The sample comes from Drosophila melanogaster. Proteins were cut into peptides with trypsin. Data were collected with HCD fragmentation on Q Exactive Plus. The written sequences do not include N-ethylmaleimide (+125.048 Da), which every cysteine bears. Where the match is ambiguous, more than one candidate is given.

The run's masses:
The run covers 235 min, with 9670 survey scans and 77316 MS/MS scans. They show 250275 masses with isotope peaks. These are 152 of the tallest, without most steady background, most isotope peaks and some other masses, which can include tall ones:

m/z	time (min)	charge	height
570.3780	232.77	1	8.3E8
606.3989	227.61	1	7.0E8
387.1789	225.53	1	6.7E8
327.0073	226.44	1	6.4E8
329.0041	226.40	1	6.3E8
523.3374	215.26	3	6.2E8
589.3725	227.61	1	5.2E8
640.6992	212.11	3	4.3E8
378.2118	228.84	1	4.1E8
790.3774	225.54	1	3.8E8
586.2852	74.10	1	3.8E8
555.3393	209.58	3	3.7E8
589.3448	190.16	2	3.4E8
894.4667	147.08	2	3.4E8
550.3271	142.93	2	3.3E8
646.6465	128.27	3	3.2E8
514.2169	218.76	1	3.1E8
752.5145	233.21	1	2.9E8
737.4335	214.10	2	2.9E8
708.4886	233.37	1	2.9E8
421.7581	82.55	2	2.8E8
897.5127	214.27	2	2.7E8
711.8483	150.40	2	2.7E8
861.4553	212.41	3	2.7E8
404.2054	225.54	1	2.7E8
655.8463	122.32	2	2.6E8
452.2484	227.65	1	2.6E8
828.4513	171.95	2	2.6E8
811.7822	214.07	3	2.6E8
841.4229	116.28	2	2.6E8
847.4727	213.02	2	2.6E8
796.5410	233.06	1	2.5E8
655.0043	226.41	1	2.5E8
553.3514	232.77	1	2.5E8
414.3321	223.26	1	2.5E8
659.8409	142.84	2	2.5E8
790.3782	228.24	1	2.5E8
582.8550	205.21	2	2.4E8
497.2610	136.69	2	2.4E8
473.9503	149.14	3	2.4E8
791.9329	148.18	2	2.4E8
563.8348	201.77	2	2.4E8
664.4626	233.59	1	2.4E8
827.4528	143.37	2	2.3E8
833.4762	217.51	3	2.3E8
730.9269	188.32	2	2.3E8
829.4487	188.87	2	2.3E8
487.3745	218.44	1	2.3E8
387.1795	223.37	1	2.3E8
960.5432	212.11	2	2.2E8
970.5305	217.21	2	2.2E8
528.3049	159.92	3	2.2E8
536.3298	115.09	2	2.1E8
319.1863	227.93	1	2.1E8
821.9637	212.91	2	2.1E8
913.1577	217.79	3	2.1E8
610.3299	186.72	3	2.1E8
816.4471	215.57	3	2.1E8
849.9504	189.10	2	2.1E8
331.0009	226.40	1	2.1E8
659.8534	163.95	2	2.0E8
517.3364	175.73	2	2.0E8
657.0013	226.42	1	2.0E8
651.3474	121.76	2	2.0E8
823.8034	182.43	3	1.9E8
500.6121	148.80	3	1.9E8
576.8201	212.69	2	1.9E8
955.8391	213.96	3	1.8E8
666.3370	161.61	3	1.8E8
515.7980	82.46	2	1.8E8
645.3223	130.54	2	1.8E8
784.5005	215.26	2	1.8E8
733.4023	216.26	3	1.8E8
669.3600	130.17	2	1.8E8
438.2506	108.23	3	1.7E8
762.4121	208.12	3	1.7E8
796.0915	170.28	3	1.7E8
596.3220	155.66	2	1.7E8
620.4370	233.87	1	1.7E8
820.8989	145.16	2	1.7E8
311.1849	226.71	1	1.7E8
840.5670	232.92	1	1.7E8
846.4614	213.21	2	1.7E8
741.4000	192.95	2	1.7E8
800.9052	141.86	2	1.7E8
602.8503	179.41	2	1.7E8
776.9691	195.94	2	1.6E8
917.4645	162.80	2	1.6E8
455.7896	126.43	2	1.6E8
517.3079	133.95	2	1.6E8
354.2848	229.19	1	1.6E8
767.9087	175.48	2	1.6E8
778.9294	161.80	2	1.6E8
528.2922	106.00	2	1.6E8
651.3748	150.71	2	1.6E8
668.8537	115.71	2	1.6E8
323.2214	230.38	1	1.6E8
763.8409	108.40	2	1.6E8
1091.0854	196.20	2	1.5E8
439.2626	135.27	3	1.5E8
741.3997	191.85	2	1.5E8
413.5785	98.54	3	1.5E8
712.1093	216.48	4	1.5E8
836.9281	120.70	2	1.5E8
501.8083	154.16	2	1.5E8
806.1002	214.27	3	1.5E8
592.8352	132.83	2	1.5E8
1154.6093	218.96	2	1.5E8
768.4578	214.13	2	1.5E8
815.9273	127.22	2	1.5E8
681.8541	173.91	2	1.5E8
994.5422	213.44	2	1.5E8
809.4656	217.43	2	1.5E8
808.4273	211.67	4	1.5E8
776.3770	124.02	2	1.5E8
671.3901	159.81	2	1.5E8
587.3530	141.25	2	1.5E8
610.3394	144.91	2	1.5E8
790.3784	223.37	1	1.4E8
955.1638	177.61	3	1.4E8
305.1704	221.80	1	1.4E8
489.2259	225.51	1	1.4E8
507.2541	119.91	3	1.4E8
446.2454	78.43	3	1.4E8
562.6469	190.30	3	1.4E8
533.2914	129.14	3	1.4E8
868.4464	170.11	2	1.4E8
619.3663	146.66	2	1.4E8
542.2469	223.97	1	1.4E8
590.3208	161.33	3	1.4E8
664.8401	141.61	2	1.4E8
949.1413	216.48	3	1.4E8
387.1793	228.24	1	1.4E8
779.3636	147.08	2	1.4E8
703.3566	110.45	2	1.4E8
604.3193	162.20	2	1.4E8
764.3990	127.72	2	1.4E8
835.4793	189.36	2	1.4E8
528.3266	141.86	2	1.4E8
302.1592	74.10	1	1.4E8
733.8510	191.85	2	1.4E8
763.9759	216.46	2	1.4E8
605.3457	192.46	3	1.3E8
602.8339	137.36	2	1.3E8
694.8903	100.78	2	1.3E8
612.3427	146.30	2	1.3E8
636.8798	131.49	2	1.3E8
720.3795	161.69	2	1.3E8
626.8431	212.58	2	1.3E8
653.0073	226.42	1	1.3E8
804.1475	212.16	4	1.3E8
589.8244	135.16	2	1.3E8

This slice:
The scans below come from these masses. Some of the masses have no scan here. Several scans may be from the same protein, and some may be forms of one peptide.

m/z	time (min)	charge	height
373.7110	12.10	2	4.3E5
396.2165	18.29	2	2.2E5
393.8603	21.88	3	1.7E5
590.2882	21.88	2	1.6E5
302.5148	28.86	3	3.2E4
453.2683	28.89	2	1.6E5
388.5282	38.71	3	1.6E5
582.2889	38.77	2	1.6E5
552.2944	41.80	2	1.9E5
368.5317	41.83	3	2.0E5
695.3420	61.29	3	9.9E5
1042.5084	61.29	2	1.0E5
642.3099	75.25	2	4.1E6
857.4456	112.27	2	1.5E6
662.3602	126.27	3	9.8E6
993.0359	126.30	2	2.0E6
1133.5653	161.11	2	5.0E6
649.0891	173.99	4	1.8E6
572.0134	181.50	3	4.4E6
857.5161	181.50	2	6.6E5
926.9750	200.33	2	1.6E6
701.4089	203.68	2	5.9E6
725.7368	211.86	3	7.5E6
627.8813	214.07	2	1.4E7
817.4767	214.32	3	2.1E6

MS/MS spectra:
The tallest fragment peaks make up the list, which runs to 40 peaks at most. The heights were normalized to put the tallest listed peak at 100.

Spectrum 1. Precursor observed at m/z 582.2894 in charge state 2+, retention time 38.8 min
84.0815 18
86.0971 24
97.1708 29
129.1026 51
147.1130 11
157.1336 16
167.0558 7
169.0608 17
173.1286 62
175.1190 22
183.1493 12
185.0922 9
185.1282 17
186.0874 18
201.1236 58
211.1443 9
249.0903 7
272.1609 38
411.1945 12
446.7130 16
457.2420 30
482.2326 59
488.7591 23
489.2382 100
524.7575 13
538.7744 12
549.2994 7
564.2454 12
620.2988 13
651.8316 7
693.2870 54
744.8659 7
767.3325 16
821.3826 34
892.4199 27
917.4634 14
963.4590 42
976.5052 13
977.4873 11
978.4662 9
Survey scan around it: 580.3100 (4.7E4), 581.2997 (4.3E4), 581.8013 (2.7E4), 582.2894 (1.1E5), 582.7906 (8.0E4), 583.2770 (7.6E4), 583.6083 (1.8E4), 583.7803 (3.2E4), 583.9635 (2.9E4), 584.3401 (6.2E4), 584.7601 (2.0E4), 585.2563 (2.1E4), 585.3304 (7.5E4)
Ranking:
- SLAAKEEMER (99%)
From: FI19713p1 (Tmf, Q9W3V2)
Annotation:
Imm-K-NH3 84.08
Imm-L/I 86.10
int(LA-CO) 157.13
a(2) 173.13
y(1) 175.12
int(LA) 185.13
b(2) 201.12
b(3) 272.16
y(6) 2+ 411.19
y(7) 2+ 446.71
y(8) 2+ 482.23
y(9) 2+ 538.77
y(4) 564.25
y(5) 693.29
y(6) 821.38
y(7) 892.42
y(8) 963.46

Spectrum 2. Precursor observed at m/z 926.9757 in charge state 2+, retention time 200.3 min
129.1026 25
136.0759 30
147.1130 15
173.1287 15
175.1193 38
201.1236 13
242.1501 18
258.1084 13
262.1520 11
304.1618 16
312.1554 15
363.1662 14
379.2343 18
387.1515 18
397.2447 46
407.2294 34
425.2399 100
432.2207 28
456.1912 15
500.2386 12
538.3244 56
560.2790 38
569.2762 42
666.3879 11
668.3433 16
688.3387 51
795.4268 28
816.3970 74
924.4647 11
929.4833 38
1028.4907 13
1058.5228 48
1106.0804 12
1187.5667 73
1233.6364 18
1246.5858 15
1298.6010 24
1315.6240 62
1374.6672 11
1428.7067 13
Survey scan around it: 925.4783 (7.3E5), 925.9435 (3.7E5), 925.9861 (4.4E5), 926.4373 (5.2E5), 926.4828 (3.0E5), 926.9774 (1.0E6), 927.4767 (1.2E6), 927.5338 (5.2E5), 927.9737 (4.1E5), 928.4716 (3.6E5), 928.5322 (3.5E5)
Ranking:
- [-17.0265]-QLSLLQEEIQQQQER (99%)
From: FI19713p1 (Tmf, Q9W3V2)
Annotation:
int(LS-CO) 173.13
y(1) 175.12
int(LS) 201.12
int(LQ) 242.15
int(QE) 258.11
y(2) 304.16
b(3) 312.16
int(QEE) 387.15
a(4) 397.24
b(4)-H2O 407.23
b(4) 425.24
y(3) 432.22
int(LQEE) 500.24
b(5) 538.32
y(4) 560.28
b(6) 666.39
y(5) 688.34
b(7) 795.43
y(6) 816.40
b(8) 924.46
y(7) 929.48
y(8) 1058.52
y(9) 1187.57
y(10)-NH3 1298.60
y(10) 1315.62
y(11) 1428.71

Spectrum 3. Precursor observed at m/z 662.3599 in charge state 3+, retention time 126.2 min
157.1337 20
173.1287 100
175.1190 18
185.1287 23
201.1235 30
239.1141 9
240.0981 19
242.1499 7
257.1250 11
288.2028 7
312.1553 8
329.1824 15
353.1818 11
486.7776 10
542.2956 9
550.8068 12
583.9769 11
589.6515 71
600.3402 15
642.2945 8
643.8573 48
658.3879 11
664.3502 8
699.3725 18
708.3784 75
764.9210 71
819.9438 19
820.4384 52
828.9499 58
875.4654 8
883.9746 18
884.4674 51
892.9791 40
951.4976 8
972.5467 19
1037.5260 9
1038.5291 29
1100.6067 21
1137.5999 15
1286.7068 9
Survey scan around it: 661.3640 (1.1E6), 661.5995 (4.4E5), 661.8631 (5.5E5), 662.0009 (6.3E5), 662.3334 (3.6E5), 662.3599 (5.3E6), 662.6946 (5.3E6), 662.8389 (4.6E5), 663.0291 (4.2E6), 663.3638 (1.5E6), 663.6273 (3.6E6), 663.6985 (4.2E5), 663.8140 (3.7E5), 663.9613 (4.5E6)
Ranking:
- SLQQLESVQGEKQELLR (99%)
From: FI19713p1 (Tmf, Q9W3V2)
Annotation:
a(2) 173.13
y(1) 175.12
b(2) 201.12
int(LQ) 242.15
int(QQ) 257.13
y(2) 288.20
b(3)-NH3 312.16
b(3) 329.18
y(8) 2+ 486.78
y(9)-NH3 2+ 542.30
y(9) 2+ 550.81
y(10) 2+ 600.34
y(11) 2+ 643.86
y(5) 658.39
b(12) 2+ 664.35
b(6) 699.37
y(12) 2+ 708.38
y(13) 2+ 764.92
y(14)-H2O 2+ 819.94
y(14)-NH3 2+ 820.44
y(14) 2+ 828.95
y(15)-H2O 2+ 883.97
y(15)-NH3 2+ 884.47
y(15) 2+ 892.98
y(8) 972.55
y(9) 1100.61
y(11) 1286.71

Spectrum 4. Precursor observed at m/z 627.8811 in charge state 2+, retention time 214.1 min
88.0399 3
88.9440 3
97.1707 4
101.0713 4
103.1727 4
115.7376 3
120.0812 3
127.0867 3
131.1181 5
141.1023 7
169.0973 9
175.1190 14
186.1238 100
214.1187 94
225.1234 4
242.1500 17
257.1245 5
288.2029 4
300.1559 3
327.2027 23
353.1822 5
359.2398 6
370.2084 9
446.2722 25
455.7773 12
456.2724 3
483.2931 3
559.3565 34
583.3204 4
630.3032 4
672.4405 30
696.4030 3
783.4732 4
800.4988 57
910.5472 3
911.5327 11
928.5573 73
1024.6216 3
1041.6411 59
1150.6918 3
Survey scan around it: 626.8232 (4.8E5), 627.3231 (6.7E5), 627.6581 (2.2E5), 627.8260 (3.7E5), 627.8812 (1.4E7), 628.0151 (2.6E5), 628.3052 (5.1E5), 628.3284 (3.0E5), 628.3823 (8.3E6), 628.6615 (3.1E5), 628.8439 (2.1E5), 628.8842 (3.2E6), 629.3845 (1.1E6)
Ranking:
- NVIQQIISAIR (99%)
From: DENN domain-containing protein Crag (Crag, Q9W3D3)
Annotation:
Imm-Q 101.07
y(1) 175.12
a(2) 186.12
b(2) 214.12
int(IQ) 242.15
int(QQ) 257.12
y(2) 288.20
b(3) 327.20
y(3) 359.24
int(IQQ) 370.21
y(4) 446.27
y(8)-H2O 2+ 455.78
y(8)-NH3 2+ 456.27
int(IQQI) 483.29
y(5) 559.36
b(5) 583.32
y(6) 672.44
b(6) 696.40
y(7)-NH3 783.47
y(7) 800.50
y(8)-H2O 910.55
y(8)-NH3 911.53
y(8) 928.56
y(9)-NH3 1024.62
y(9) 1041.64

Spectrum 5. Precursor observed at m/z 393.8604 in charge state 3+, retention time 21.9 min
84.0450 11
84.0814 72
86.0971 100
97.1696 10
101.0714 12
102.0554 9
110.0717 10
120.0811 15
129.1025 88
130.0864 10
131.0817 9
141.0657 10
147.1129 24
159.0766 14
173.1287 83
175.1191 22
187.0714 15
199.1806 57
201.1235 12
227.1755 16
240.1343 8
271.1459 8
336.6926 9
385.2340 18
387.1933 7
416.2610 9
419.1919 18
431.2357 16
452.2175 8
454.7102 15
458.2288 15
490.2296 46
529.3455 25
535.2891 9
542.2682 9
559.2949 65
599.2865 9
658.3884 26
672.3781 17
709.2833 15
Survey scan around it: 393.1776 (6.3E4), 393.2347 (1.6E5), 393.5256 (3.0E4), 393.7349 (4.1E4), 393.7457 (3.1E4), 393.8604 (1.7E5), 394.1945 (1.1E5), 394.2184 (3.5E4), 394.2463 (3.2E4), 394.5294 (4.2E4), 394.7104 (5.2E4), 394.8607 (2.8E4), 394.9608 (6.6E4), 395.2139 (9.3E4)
Compared with scan 1, this peptide measures about 16.00 Da heavier. Recurring here: that scan's b(2) and y(1). Shifted by that mass, divided by the ion's charge: that scan's y(5) to 709.28, y(6) 2+ to 419.19, y(7) 2+ to 454.71, y(8) 2+ to 490.23.
Ranking:
- SLAAKEEM[+15.9949]ER (99%)
From: FI19713p1 (Tmf, Q9W3V2)
Annotation:
Imm-E-H2O 84.05
Imm-K-NH3 84.08
Imm-L/I 86.10
Imm-E 102.06
a(2) 173.13
y(1) 175.12
b(2) 201.12
y(6)-CH4SO 2+ 387.19
y(6) 2+ 419.19
y(7) 2+ 454.71
y(8)-CH4SO 2+ 458.23
y(8) 2+ 490.23
y(5) 709.28

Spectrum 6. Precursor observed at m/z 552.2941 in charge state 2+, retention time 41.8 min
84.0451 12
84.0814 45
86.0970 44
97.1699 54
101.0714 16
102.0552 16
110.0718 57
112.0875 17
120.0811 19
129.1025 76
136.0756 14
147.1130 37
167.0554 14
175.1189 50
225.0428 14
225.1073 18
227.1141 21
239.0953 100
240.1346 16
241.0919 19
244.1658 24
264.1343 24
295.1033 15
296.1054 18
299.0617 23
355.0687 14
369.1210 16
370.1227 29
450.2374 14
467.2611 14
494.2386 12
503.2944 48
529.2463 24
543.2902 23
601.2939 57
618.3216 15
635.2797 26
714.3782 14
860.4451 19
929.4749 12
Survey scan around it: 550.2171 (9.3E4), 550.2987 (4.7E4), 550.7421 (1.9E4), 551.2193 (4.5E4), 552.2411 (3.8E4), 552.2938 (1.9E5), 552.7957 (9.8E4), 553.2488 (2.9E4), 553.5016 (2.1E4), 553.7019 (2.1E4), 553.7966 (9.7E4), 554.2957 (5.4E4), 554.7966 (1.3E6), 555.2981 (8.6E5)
Ranking:
- SRIEDLQSR (99%)
From: FI19713p1 (Tmf, Q9W3V2)
Annotation:
Imm-E-H2O 84.05
Imm-L/I 86.10
Imm-Q 101.07
Imm-E 102.06
Imm-R-NH3 112.09
y(1) 175.12
b(2)-NH3 227.11
y(4) 503.29
parent-H2O 2+ 543.29
b(5) 601.29
y(5) 618.32
b(6) 714.38
y(7) 860.45
b(8) 929.47

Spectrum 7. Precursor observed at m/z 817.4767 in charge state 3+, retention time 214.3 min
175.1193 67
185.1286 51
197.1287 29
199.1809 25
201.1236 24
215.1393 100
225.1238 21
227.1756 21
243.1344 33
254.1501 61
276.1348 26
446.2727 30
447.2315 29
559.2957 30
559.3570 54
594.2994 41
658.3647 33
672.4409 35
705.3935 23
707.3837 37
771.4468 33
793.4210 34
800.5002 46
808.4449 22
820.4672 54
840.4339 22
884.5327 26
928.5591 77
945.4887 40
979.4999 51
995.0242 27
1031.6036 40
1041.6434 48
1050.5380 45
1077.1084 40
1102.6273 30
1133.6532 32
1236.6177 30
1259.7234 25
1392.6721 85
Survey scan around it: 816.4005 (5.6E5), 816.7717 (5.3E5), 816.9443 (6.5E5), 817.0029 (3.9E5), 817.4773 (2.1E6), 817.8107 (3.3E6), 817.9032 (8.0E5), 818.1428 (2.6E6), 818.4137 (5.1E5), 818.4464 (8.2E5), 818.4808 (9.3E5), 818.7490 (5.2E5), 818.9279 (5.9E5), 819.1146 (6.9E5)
Compared with scan 4, the neutral mass is about 1195.66 Da heavier. Recurring here: scan 4's y(1), y(4), y(5), y(6), y(7), y(8) and y(9).
Ranking:
- ALLTDQAQLNKNVIQQIISAIR (90%)
From: DENN domain-containing protein Crag (Crag, Q9W3D3)
Annotation:
y(1) 175.12
b(2) 185.13
y(4) 446.27
y(5) 559.36
y(6) 672.44
b(13) 2+ 705.39
y(7) 800.50
y(8) 928.56
y(9) 1041.64
y(19) 2+ 1077.11
y(20) 2+ 1133.65

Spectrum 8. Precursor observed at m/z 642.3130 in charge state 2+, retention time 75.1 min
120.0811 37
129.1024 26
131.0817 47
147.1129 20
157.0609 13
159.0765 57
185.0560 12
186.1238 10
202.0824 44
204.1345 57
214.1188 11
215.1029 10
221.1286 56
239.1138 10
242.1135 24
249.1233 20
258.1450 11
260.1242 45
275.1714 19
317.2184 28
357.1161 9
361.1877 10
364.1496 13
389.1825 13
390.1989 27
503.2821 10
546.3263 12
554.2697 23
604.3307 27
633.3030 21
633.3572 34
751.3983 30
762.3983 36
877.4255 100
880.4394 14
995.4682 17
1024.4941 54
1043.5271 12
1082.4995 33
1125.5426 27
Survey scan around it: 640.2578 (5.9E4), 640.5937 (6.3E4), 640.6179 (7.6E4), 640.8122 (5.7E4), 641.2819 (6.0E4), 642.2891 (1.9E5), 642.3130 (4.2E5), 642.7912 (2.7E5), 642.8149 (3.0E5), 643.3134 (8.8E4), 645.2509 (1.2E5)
Ranking:
- SATFDESTQIGK (90%)
From: DENN domain-containing protein Crag (Crag, Q9W3D3)
Annotation:
Imm-F 120.08
y(1)-H2O 129.10
a(2) 131.08
y(1) 147.11
b(2) 159.08
y(2)-H2O 186.12
y(2) 204.13
int(TF-CO) 221.13
b(3)-H2O 242.11
int(TF) 249.12
b(3) 260.12
y(3) 317.22
int(TFD) 364.15
b(4)-H2O 389.18
y(5) 546.33
y(10)-H2O 2+ 554.27
parent-H2O 2+ 633.30
y(6) 633.36
y(7) 762.40
y(8) 877.43
y(9) 1024.49
y(10) 1125.54

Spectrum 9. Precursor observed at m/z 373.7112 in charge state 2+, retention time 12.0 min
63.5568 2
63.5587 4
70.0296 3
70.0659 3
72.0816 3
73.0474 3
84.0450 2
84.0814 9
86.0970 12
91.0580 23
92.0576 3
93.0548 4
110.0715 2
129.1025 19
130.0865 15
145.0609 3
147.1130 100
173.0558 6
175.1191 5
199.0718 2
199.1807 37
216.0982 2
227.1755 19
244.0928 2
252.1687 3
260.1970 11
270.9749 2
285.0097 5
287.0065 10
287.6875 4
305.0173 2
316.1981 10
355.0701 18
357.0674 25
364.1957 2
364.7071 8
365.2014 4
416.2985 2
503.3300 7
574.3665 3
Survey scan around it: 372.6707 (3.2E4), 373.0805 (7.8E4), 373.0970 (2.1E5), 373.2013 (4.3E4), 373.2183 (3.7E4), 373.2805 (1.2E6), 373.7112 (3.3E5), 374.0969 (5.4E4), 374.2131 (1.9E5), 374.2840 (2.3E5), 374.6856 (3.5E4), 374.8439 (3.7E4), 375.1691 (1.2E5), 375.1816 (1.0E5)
Ranking:
- DGASIRK (35%)
- DGSAIRK (35%)
The order of two neighbouring residues is in doubt.
Annotation (best match):
Imm-K-NH3 84.08
Imm-L/I 86.10
y(1)-H2O 129.10
y(1)-NH3 130.09
a(2) 145.06
y(1) 147.11
b(2) 173.06
a(3) 216.10
b(3) 244.09
y(4) 2+ 252.17
y(5) 2+ 287.69
y(6) 2+ 316.20
parent-H2O 2+ 364.71
parent-NH3 2+ 365.20
y(3) 416.30
y(4) 503.33
y(5) 574.37

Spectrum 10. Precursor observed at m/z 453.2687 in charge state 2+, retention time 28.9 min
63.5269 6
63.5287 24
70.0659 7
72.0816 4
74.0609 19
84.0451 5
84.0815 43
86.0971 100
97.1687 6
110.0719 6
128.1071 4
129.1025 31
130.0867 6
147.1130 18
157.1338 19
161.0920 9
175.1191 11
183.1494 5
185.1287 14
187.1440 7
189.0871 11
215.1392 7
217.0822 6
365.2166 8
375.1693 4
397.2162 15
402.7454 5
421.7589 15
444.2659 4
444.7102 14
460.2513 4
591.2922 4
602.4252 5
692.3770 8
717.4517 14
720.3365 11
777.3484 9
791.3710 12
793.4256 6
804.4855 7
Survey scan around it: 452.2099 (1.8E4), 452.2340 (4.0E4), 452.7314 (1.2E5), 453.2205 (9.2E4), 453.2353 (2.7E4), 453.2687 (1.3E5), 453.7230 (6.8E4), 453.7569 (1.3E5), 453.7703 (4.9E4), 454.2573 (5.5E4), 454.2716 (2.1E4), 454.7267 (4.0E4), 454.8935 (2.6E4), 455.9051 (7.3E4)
Ranking:
- TSDTLLKK (99%)
From: FI19713p1 (Tmf, Q9W3V2)
Annotation:
a(1) 74.06
Imm-K-NH3 84.08
Imm-L/I 86.10
y(1)-H2O 129.10
y(1)-NH3 130.09
y(1) 147.11
a(2) 161.09
b(2) 189.09
y(7) 2+ 402.75
parent-H2O 2+ 444.27
y(5) 602.43
y(6) 717.45
y(7) 804.49

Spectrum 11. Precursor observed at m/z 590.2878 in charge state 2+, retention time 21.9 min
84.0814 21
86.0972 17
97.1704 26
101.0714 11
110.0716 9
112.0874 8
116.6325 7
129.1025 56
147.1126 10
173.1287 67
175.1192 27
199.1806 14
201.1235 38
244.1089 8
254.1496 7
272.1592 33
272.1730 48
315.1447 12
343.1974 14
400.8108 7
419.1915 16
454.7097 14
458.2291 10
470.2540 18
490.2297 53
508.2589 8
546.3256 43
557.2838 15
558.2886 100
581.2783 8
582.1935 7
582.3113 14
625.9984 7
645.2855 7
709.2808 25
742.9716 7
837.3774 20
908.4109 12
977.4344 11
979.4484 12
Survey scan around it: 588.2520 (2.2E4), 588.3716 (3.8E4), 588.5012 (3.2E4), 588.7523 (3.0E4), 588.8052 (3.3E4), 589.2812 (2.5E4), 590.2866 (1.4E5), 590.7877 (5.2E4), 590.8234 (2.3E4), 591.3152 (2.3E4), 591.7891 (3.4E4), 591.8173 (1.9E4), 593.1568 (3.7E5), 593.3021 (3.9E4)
The same neutral mass as scan 5, in a different charge state and at about the same time. The peaks in common include scan 5's b(2), y(1), y(5), y(6) 2+, y(7) 2+ and y(8) 2+.
Ranking:
- SLAAKEEM[+15.9949]ER (99%)
From: FI19713p1 (Tmf, Q9W3V2)
Annotation:
Imm-K-NH3 84.08
Imm-L/I 86.10
Imm-R-NH3 112.09
a(2) 173.13
y(1) 175.12
b(2) 201.12
b(3)-H2O 254.15
b(3) 272.16
b(4) 343.20
y(6) 2+ 419.19
y(7) 2+ 454.71
y(8)-CH4SO 2+ 458.23
y(8) 2+ 490.23
parent-CH4SO 2+ 558.29
parent-H2O 2+ 581.28
y(5)-CH4SO 645.29
y(5) 709.28
y(6) 837.38
y(7) 908.41
y(8) 979.45

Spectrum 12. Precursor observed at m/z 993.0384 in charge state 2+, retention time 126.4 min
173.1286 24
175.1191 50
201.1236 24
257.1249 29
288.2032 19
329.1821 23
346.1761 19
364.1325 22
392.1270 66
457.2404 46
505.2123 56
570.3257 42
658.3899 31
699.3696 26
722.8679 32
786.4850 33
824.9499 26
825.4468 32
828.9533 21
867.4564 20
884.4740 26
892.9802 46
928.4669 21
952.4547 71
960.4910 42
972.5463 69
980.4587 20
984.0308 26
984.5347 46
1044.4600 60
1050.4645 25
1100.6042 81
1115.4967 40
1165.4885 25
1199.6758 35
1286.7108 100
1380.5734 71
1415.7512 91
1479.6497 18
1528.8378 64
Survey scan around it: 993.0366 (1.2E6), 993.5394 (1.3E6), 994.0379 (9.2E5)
Same neutral mass as scan 3, in a different charge state and at about the same time. The peaks in common include scan 3's y(1), y(2), y(5), y(8), y(9), y(11), y(14) 2+ and y(15) 2+.
Ranking:
- SLQQLESVQGEKQELLR (99%)
From: FI19713p1 (Tmf, Q9W3V2)
Annotation:
a(2) 173.13
y(1) 175.12
b(2) 201.12
int(QQ) 257.12
y(2) 288.20
b(3) 329.18
b(4) 457.24
b(5) 570.33
y(5) 658.39
b(6) 699.37
y(6) 786.49
y(14) 2+ 828.95
b(8)-H2O 867.46
y(15)-NH3 2+ 884.47
y(15) 2+ 892.98
y(8) 972.55
parent-H2O 2+ 984.03
parent-H2O 2+ M+1 984.53
y(9) 1100.60
y(10) 1199.68
y(11) 1286.71
y(12) 1415.75
y(13) 1528.84

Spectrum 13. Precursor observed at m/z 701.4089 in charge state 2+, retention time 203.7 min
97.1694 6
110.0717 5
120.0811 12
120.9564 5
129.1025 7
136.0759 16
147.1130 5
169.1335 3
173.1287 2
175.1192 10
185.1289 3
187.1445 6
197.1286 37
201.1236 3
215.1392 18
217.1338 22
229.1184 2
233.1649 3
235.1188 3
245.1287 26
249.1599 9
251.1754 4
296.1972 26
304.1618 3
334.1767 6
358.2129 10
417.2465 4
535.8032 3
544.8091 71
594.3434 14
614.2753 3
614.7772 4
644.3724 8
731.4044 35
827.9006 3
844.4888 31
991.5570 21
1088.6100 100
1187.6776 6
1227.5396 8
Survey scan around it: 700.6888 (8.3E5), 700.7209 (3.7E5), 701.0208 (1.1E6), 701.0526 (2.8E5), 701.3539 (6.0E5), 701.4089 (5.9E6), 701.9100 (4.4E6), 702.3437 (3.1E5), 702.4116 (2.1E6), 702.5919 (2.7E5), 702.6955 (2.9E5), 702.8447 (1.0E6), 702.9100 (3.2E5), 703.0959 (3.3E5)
Ranking:
- LTVPFLSVQIER (99%)
From: DENN domain-containing protein Crag (Crag, Q9W3D3)
Annotation:
Imm-F 120.08
int(TV-CO) 173.13
y(1) 175.12
a(2) 187.14
b(2)-H2O 197.13
int(TV) 201.12
b(2) 215.14
int(PF-CO) 217.13
int(PF) 245.13
b(3)-H2O 296.20
y(2) 304.16
int(PFL) 358.21
y(3) 417.25
y(9)-H2O 2+ 535.80
y(9) 2+ 544.81
y(10) 2+ 594.34
y(5) 644.37
y(6) 731.40
y(7) 844.49
y(8) 991.56
y(9) 1088.61
y(10) 1187.68

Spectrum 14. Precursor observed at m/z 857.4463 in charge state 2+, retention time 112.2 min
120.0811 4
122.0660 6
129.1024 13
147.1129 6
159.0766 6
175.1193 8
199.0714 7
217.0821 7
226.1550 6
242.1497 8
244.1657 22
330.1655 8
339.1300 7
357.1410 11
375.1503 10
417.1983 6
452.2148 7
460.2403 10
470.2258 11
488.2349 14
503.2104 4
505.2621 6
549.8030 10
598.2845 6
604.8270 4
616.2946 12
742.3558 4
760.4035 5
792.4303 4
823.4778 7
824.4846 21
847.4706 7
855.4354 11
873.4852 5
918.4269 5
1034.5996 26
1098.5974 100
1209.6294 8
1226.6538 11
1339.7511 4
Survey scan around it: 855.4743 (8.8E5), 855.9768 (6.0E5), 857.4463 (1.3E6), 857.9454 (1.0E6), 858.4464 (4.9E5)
Ranking:
- ASSELQPQLQM[+15.9949]QLPK (99%)
From: FI19713p1 (Tmf, Q9W3V2)
Annotation:
y(1)-H2O 129.10
y(1) 147.11
b(2) 159.08
int(SE-H2O) 199.07
int(SE) 217.08
y(2)-H2O 226.16
int(LQ) 242.15
y(2) 244.17
int(SEL) 330.17
b(4)-H2O 357.14
b(4) 375.15
int(SSEL) 417.20
a(5) 460.24
b(5)-H2O 470.23
b(5) 488.23
y(9) 2+ 549.80
b(6)-H2O 598.28
b(6) 616.29
int(PQLQM[+15.9949]Q) 742.36
y(6) 760.40
y(7) 873.49
y(9)-CH4SO 1034.60
y(9) 1098.60
y(10)-NH3 1209.63
y(10) 1226.65
y(11) 1339.75

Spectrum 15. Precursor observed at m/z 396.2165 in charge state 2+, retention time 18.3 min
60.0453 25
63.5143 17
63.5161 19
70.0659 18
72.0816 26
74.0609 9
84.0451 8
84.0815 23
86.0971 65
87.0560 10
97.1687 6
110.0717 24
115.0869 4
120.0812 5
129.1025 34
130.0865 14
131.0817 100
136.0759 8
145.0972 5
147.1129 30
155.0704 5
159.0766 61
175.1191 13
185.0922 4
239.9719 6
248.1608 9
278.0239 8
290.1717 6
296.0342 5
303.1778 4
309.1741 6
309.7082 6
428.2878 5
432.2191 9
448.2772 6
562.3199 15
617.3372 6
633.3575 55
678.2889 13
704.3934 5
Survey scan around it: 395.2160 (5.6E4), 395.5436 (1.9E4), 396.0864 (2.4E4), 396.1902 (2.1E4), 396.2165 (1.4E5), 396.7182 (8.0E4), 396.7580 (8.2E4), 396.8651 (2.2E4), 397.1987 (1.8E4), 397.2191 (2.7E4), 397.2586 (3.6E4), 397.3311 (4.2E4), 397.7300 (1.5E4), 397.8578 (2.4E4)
Ranking:
- SAANSLTK (99%)
From: DENN domain-containing protein Crag (Crag, Q9W3D3)
Annotation:
a(1) 60.05
Imm-T 74.06
Imm-K-NH3 84.08
Imm-L/I 86.10
Imm-N 87.06
y(1)-H2O 129.10
y(1)-NH3 130.09
a(2) 131.08
y(1) 147.11
b(2) 159.08
y(2) 248.16
y(4) 448.28
y(5) 562.32
y(6) 633.36
y(7) 704.39

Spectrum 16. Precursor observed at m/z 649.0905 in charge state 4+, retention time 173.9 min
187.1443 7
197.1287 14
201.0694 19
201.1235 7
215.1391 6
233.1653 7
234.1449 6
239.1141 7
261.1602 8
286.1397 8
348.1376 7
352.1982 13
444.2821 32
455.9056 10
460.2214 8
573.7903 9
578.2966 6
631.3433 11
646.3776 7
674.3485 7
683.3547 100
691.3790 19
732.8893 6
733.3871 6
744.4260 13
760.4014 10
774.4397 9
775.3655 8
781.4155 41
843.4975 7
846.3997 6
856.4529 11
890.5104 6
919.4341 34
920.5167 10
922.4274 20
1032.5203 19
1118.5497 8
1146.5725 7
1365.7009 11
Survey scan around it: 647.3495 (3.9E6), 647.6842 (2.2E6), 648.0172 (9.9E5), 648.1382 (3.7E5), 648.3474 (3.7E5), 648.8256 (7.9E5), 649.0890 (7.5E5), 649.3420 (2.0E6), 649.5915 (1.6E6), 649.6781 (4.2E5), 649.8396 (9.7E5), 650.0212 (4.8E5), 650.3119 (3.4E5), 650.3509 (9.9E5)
Ranking:
- THLPELCLPVPSDKEHIDPLSK (90%)
From: DENN domain-containing protein Crag (Crag, Q9W3D3)
Annotation:
int(PV) 197.13
int(LS) 201.12
y(2) 234.14
b(2) 239.11
b(3) 352.20
y(4) 444.28
y(12) 3+ 455.91
b(7) 2+ 460.22
b(5) 578.30
y(12)-H2O 2+ 674.35
y(12) 2+ 683.35
b(6) 691.38
y(13) 2+ 732.89
y(13) 2+ M+1 733.39
y(14) 2+ 781.42
b(7) 919.43
b(8) 1032.52
y(12) 1365.70

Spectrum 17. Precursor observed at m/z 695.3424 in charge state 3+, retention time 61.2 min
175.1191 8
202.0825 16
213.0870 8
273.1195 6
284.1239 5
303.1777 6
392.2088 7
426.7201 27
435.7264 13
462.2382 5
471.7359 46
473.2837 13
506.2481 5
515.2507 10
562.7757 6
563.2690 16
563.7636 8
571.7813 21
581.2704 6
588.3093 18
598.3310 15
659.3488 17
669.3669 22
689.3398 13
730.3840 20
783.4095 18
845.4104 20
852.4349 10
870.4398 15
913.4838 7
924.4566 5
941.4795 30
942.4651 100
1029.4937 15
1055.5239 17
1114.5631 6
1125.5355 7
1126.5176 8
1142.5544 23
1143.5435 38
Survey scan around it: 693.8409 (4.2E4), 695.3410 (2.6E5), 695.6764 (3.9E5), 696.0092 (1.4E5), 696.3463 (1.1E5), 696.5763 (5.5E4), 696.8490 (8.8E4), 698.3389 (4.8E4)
Ranking:
- ARVEAAANSANSPDAADAVQR (99%)
From: FI19713p1 (Tmf, Q9W3V2)
Annotation:
y(1) 175.12
int(NS) 202.08
int(PD) 213.09
int(ANS) 273.12
int(PDA) 284.12
y(2) 303.18
b(8) 2+ 392.21
b(9)-H2O 2+ 426.72
b(9) 2+ 435.73
b(10)-H2O 2+ 462.24
y(9) 2+ 471.74
y(4) 473.28
y(10)-H2O 2+ 506.25
y(10) 2+ 515.25
b(12)-H2O 2+ 562.78
b(12)-NH3 2+ 563.27
y(11)-NH3 2+ 563.76
b(12) 2+ 571.78
y(5) 588.31
b(6) 598.33
y(6) 659.35
b(7) 669.37
parent-H2O 3+ 689.34
y(7) 730.38
b(8) 783.41
y(8) 845.41
b(9)-H2O 852.43
b(9) 870.44
a(10) 913.48
b(10)-NH3 924.46
b(10) 941.48
y(9) 942.47
y(10) 1029.49
b(11) 1055.52
a(12) 1114.56
b(12)-NH3 1125.54
y(11)-NH3 1126.52
b(12) 1142.55
y(11) 1143.54

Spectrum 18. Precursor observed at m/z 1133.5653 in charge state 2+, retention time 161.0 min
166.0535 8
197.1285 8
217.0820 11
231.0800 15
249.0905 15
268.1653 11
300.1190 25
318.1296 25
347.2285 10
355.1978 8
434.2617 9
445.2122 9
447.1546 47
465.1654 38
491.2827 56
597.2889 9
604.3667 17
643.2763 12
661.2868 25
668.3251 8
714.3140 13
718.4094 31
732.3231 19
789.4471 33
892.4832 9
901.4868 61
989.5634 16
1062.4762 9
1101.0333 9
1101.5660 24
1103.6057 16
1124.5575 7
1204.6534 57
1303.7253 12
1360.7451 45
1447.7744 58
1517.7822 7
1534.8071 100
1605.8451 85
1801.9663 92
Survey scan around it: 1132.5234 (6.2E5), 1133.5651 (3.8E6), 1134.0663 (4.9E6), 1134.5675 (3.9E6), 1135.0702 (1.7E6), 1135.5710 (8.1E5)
Ranking:
- SETM[+15.9949]PVASSGVTNSLANIGSSLK (99%)
From: DENN domain-containing protein Crag (Crag, Q9W3D3)
Annotation:
int(PV) 197.13
b(2) 217.08
int(TM[+15.9949]-H2O) 231.08
int(TM[+15.9949]) 249.09
int(PVA) 268.17
b(3)-H2O 300.12
b(3) 318.13
y(3) 347.23
int(PVAS) 355.20
y(4) 434.26
int(TM[+15.9949]PV) 445.21
b(4)-H2O 447.15
b(4) 465.17
y(5) 491.28
b(6)-CH4SO 597.29
y(6) 604.37
b(6)-H2O 643.28
b(6) 661.29
b(7)-CH4SO 668.33
b(7)-H2O 714.31
y(7) 718.41
b(7) 732.32
y(8) 789.45
y(19)-H2O 2+ 892.48
y(19) 2+ 901.49
y(10) 989.56
b(11) 1062.48
parent-CH4SO 2+ 1101.57
y(11) 1103.61
parent-H2O 2+ 1124.56
y(12) 1204.65
y(13) 1303.73
y(14) 1360.75
y(15) 1447.77
y(16)-NH3 1517.78
y(16) 1534.81
y(17) 1605.85
y(19) 1801.97

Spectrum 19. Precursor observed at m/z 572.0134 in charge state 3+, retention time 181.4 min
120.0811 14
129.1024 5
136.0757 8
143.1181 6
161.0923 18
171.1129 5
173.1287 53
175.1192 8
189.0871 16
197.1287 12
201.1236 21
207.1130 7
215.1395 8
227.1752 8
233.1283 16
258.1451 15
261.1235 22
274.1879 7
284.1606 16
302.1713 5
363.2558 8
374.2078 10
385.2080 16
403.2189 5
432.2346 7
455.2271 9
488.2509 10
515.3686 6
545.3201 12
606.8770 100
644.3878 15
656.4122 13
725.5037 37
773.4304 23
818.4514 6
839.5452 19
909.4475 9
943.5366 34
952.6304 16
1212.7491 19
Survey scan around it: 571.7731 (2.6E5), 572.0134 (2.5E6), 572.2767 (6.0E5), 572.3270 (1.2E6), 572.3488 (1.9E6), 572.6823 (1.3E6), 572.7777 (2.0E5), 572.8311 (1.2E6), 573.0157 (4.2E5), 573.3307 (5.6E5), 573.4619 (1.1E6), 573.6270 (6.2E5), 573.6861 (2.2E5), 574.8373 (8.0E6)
Ranking:
- TSLTVPYLNPLVLRK (99%)
From: DENN domain-containing protein Crag (Crag, Q9W3D3)
Annotation:
y(1)-H2O 129.10
Imm-Y 136.08
a(2) 161.09
b(2) 189.09
int(VP) 197.13
int(LT) 215.14
int(PY-CO) 233.13
int(PY) 261.12
b(3)-H2O 284.16
b(3) 302.17
y(6) 2+ 363.26
int(PYL) 374.21
b(4)-H2O 385.21
b(4) 403.22
int(PYLN) 488.25
y(4) 515.37
y(10) 2+ 606.88
y(11) 2+ 656.41
y(6) 725.50
y(7) 839.55
y(8) 952.63
y(10) 1212.75
Likely co-fragmented peptide: SLGLEVIAWR, charge 2, m/z 572.33; its peaks: y(1) 175.12, b(2) 201.12, b(3) 258.15, y(3) 432.23, y(4) 545.32, y(5) 644.39, y(6) 773.43, y(8) 943.54

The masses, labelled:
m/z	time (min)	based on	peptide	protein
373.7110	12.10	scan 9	DGASIRK (only a guess)	-
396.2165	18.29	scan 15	SAANSLTK	Crag
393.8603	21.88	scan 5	SLAAKEEM[+15.9949]ER	Tmf
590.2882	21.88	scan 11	SLAAKEEM[+15.9949]ER	Tmf
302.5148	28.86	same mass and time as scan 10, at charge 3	TSDTLLKK	Tmf
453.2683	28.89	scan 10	TSDTLLKK	Tmf
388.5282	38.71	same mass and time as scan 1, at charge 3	SLAAKEEMER	Tmf
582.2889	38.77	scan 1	SLAAKEEMER	Tmf
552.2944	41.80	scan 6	SRIEDLQSR	Tmf
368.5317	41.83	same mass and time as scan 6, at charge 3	SRIEDLQSR	Tmf
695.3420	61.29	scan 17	ARVEAAANSANSPDAADAVQR	Tmf
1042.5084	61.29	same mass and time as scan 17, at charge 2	ARVEAAANSANSPDAADAVQR	Tmf
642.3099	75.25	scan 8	SATFDESTQIGK	Crag
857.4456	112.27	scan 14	ASSELQPQLQM[+15.9949]QLPK	Tmf
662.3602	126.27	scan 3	SLQQLESVQGEKQELLR	Tmf
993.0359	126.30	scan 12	SLQQLESVQGEKQELLR	Tmf
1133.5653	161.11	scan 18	SETM[+15.9949]PVASSGVTNSLANIGSSLK	Crag
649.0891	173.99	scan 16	THLPELCLPVPSDKEHIDPLSK	Crag
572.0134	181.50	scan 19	TSLTVPYLNPLVLRK	Crag
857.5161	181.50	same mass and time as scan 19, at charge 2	TSLTVPYLNPLVLRK	Crag
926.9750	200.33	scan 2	[-17.0265]-QLSLLQEEIQQQQER	Tmf
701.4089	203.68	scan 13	LTVPFLSVQIER	Crag
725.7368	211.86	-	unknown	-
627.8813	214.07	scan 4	NVIQQIISAIR	Crag
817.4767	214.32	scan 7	ALLTDQAQLNKNVIQQIISAIR	Crag

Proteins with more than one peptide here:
- Scans 1, 2, 3, 5, 6, 10, 11, 12, 14 and 17: 7 peptides of FI19713p1 (Tmf, Q9W3V2). These scans cover residues 347-367, 442-449, 467-476, 501-509, 637-653, 694-708 and 739-753 of its 933 residues.
- Scans 4, 7, 8, 13, 15, 16, 18 and 19: 8 peptides of DENN domain-containing protein Crag (Crag, Q9W3D3). These scans cover residues 1137-1148, 1153-1175, 1227-1234, 1402-1413, 1439-1453, 1494-1515 and 1555-1576 of its 1671 residues.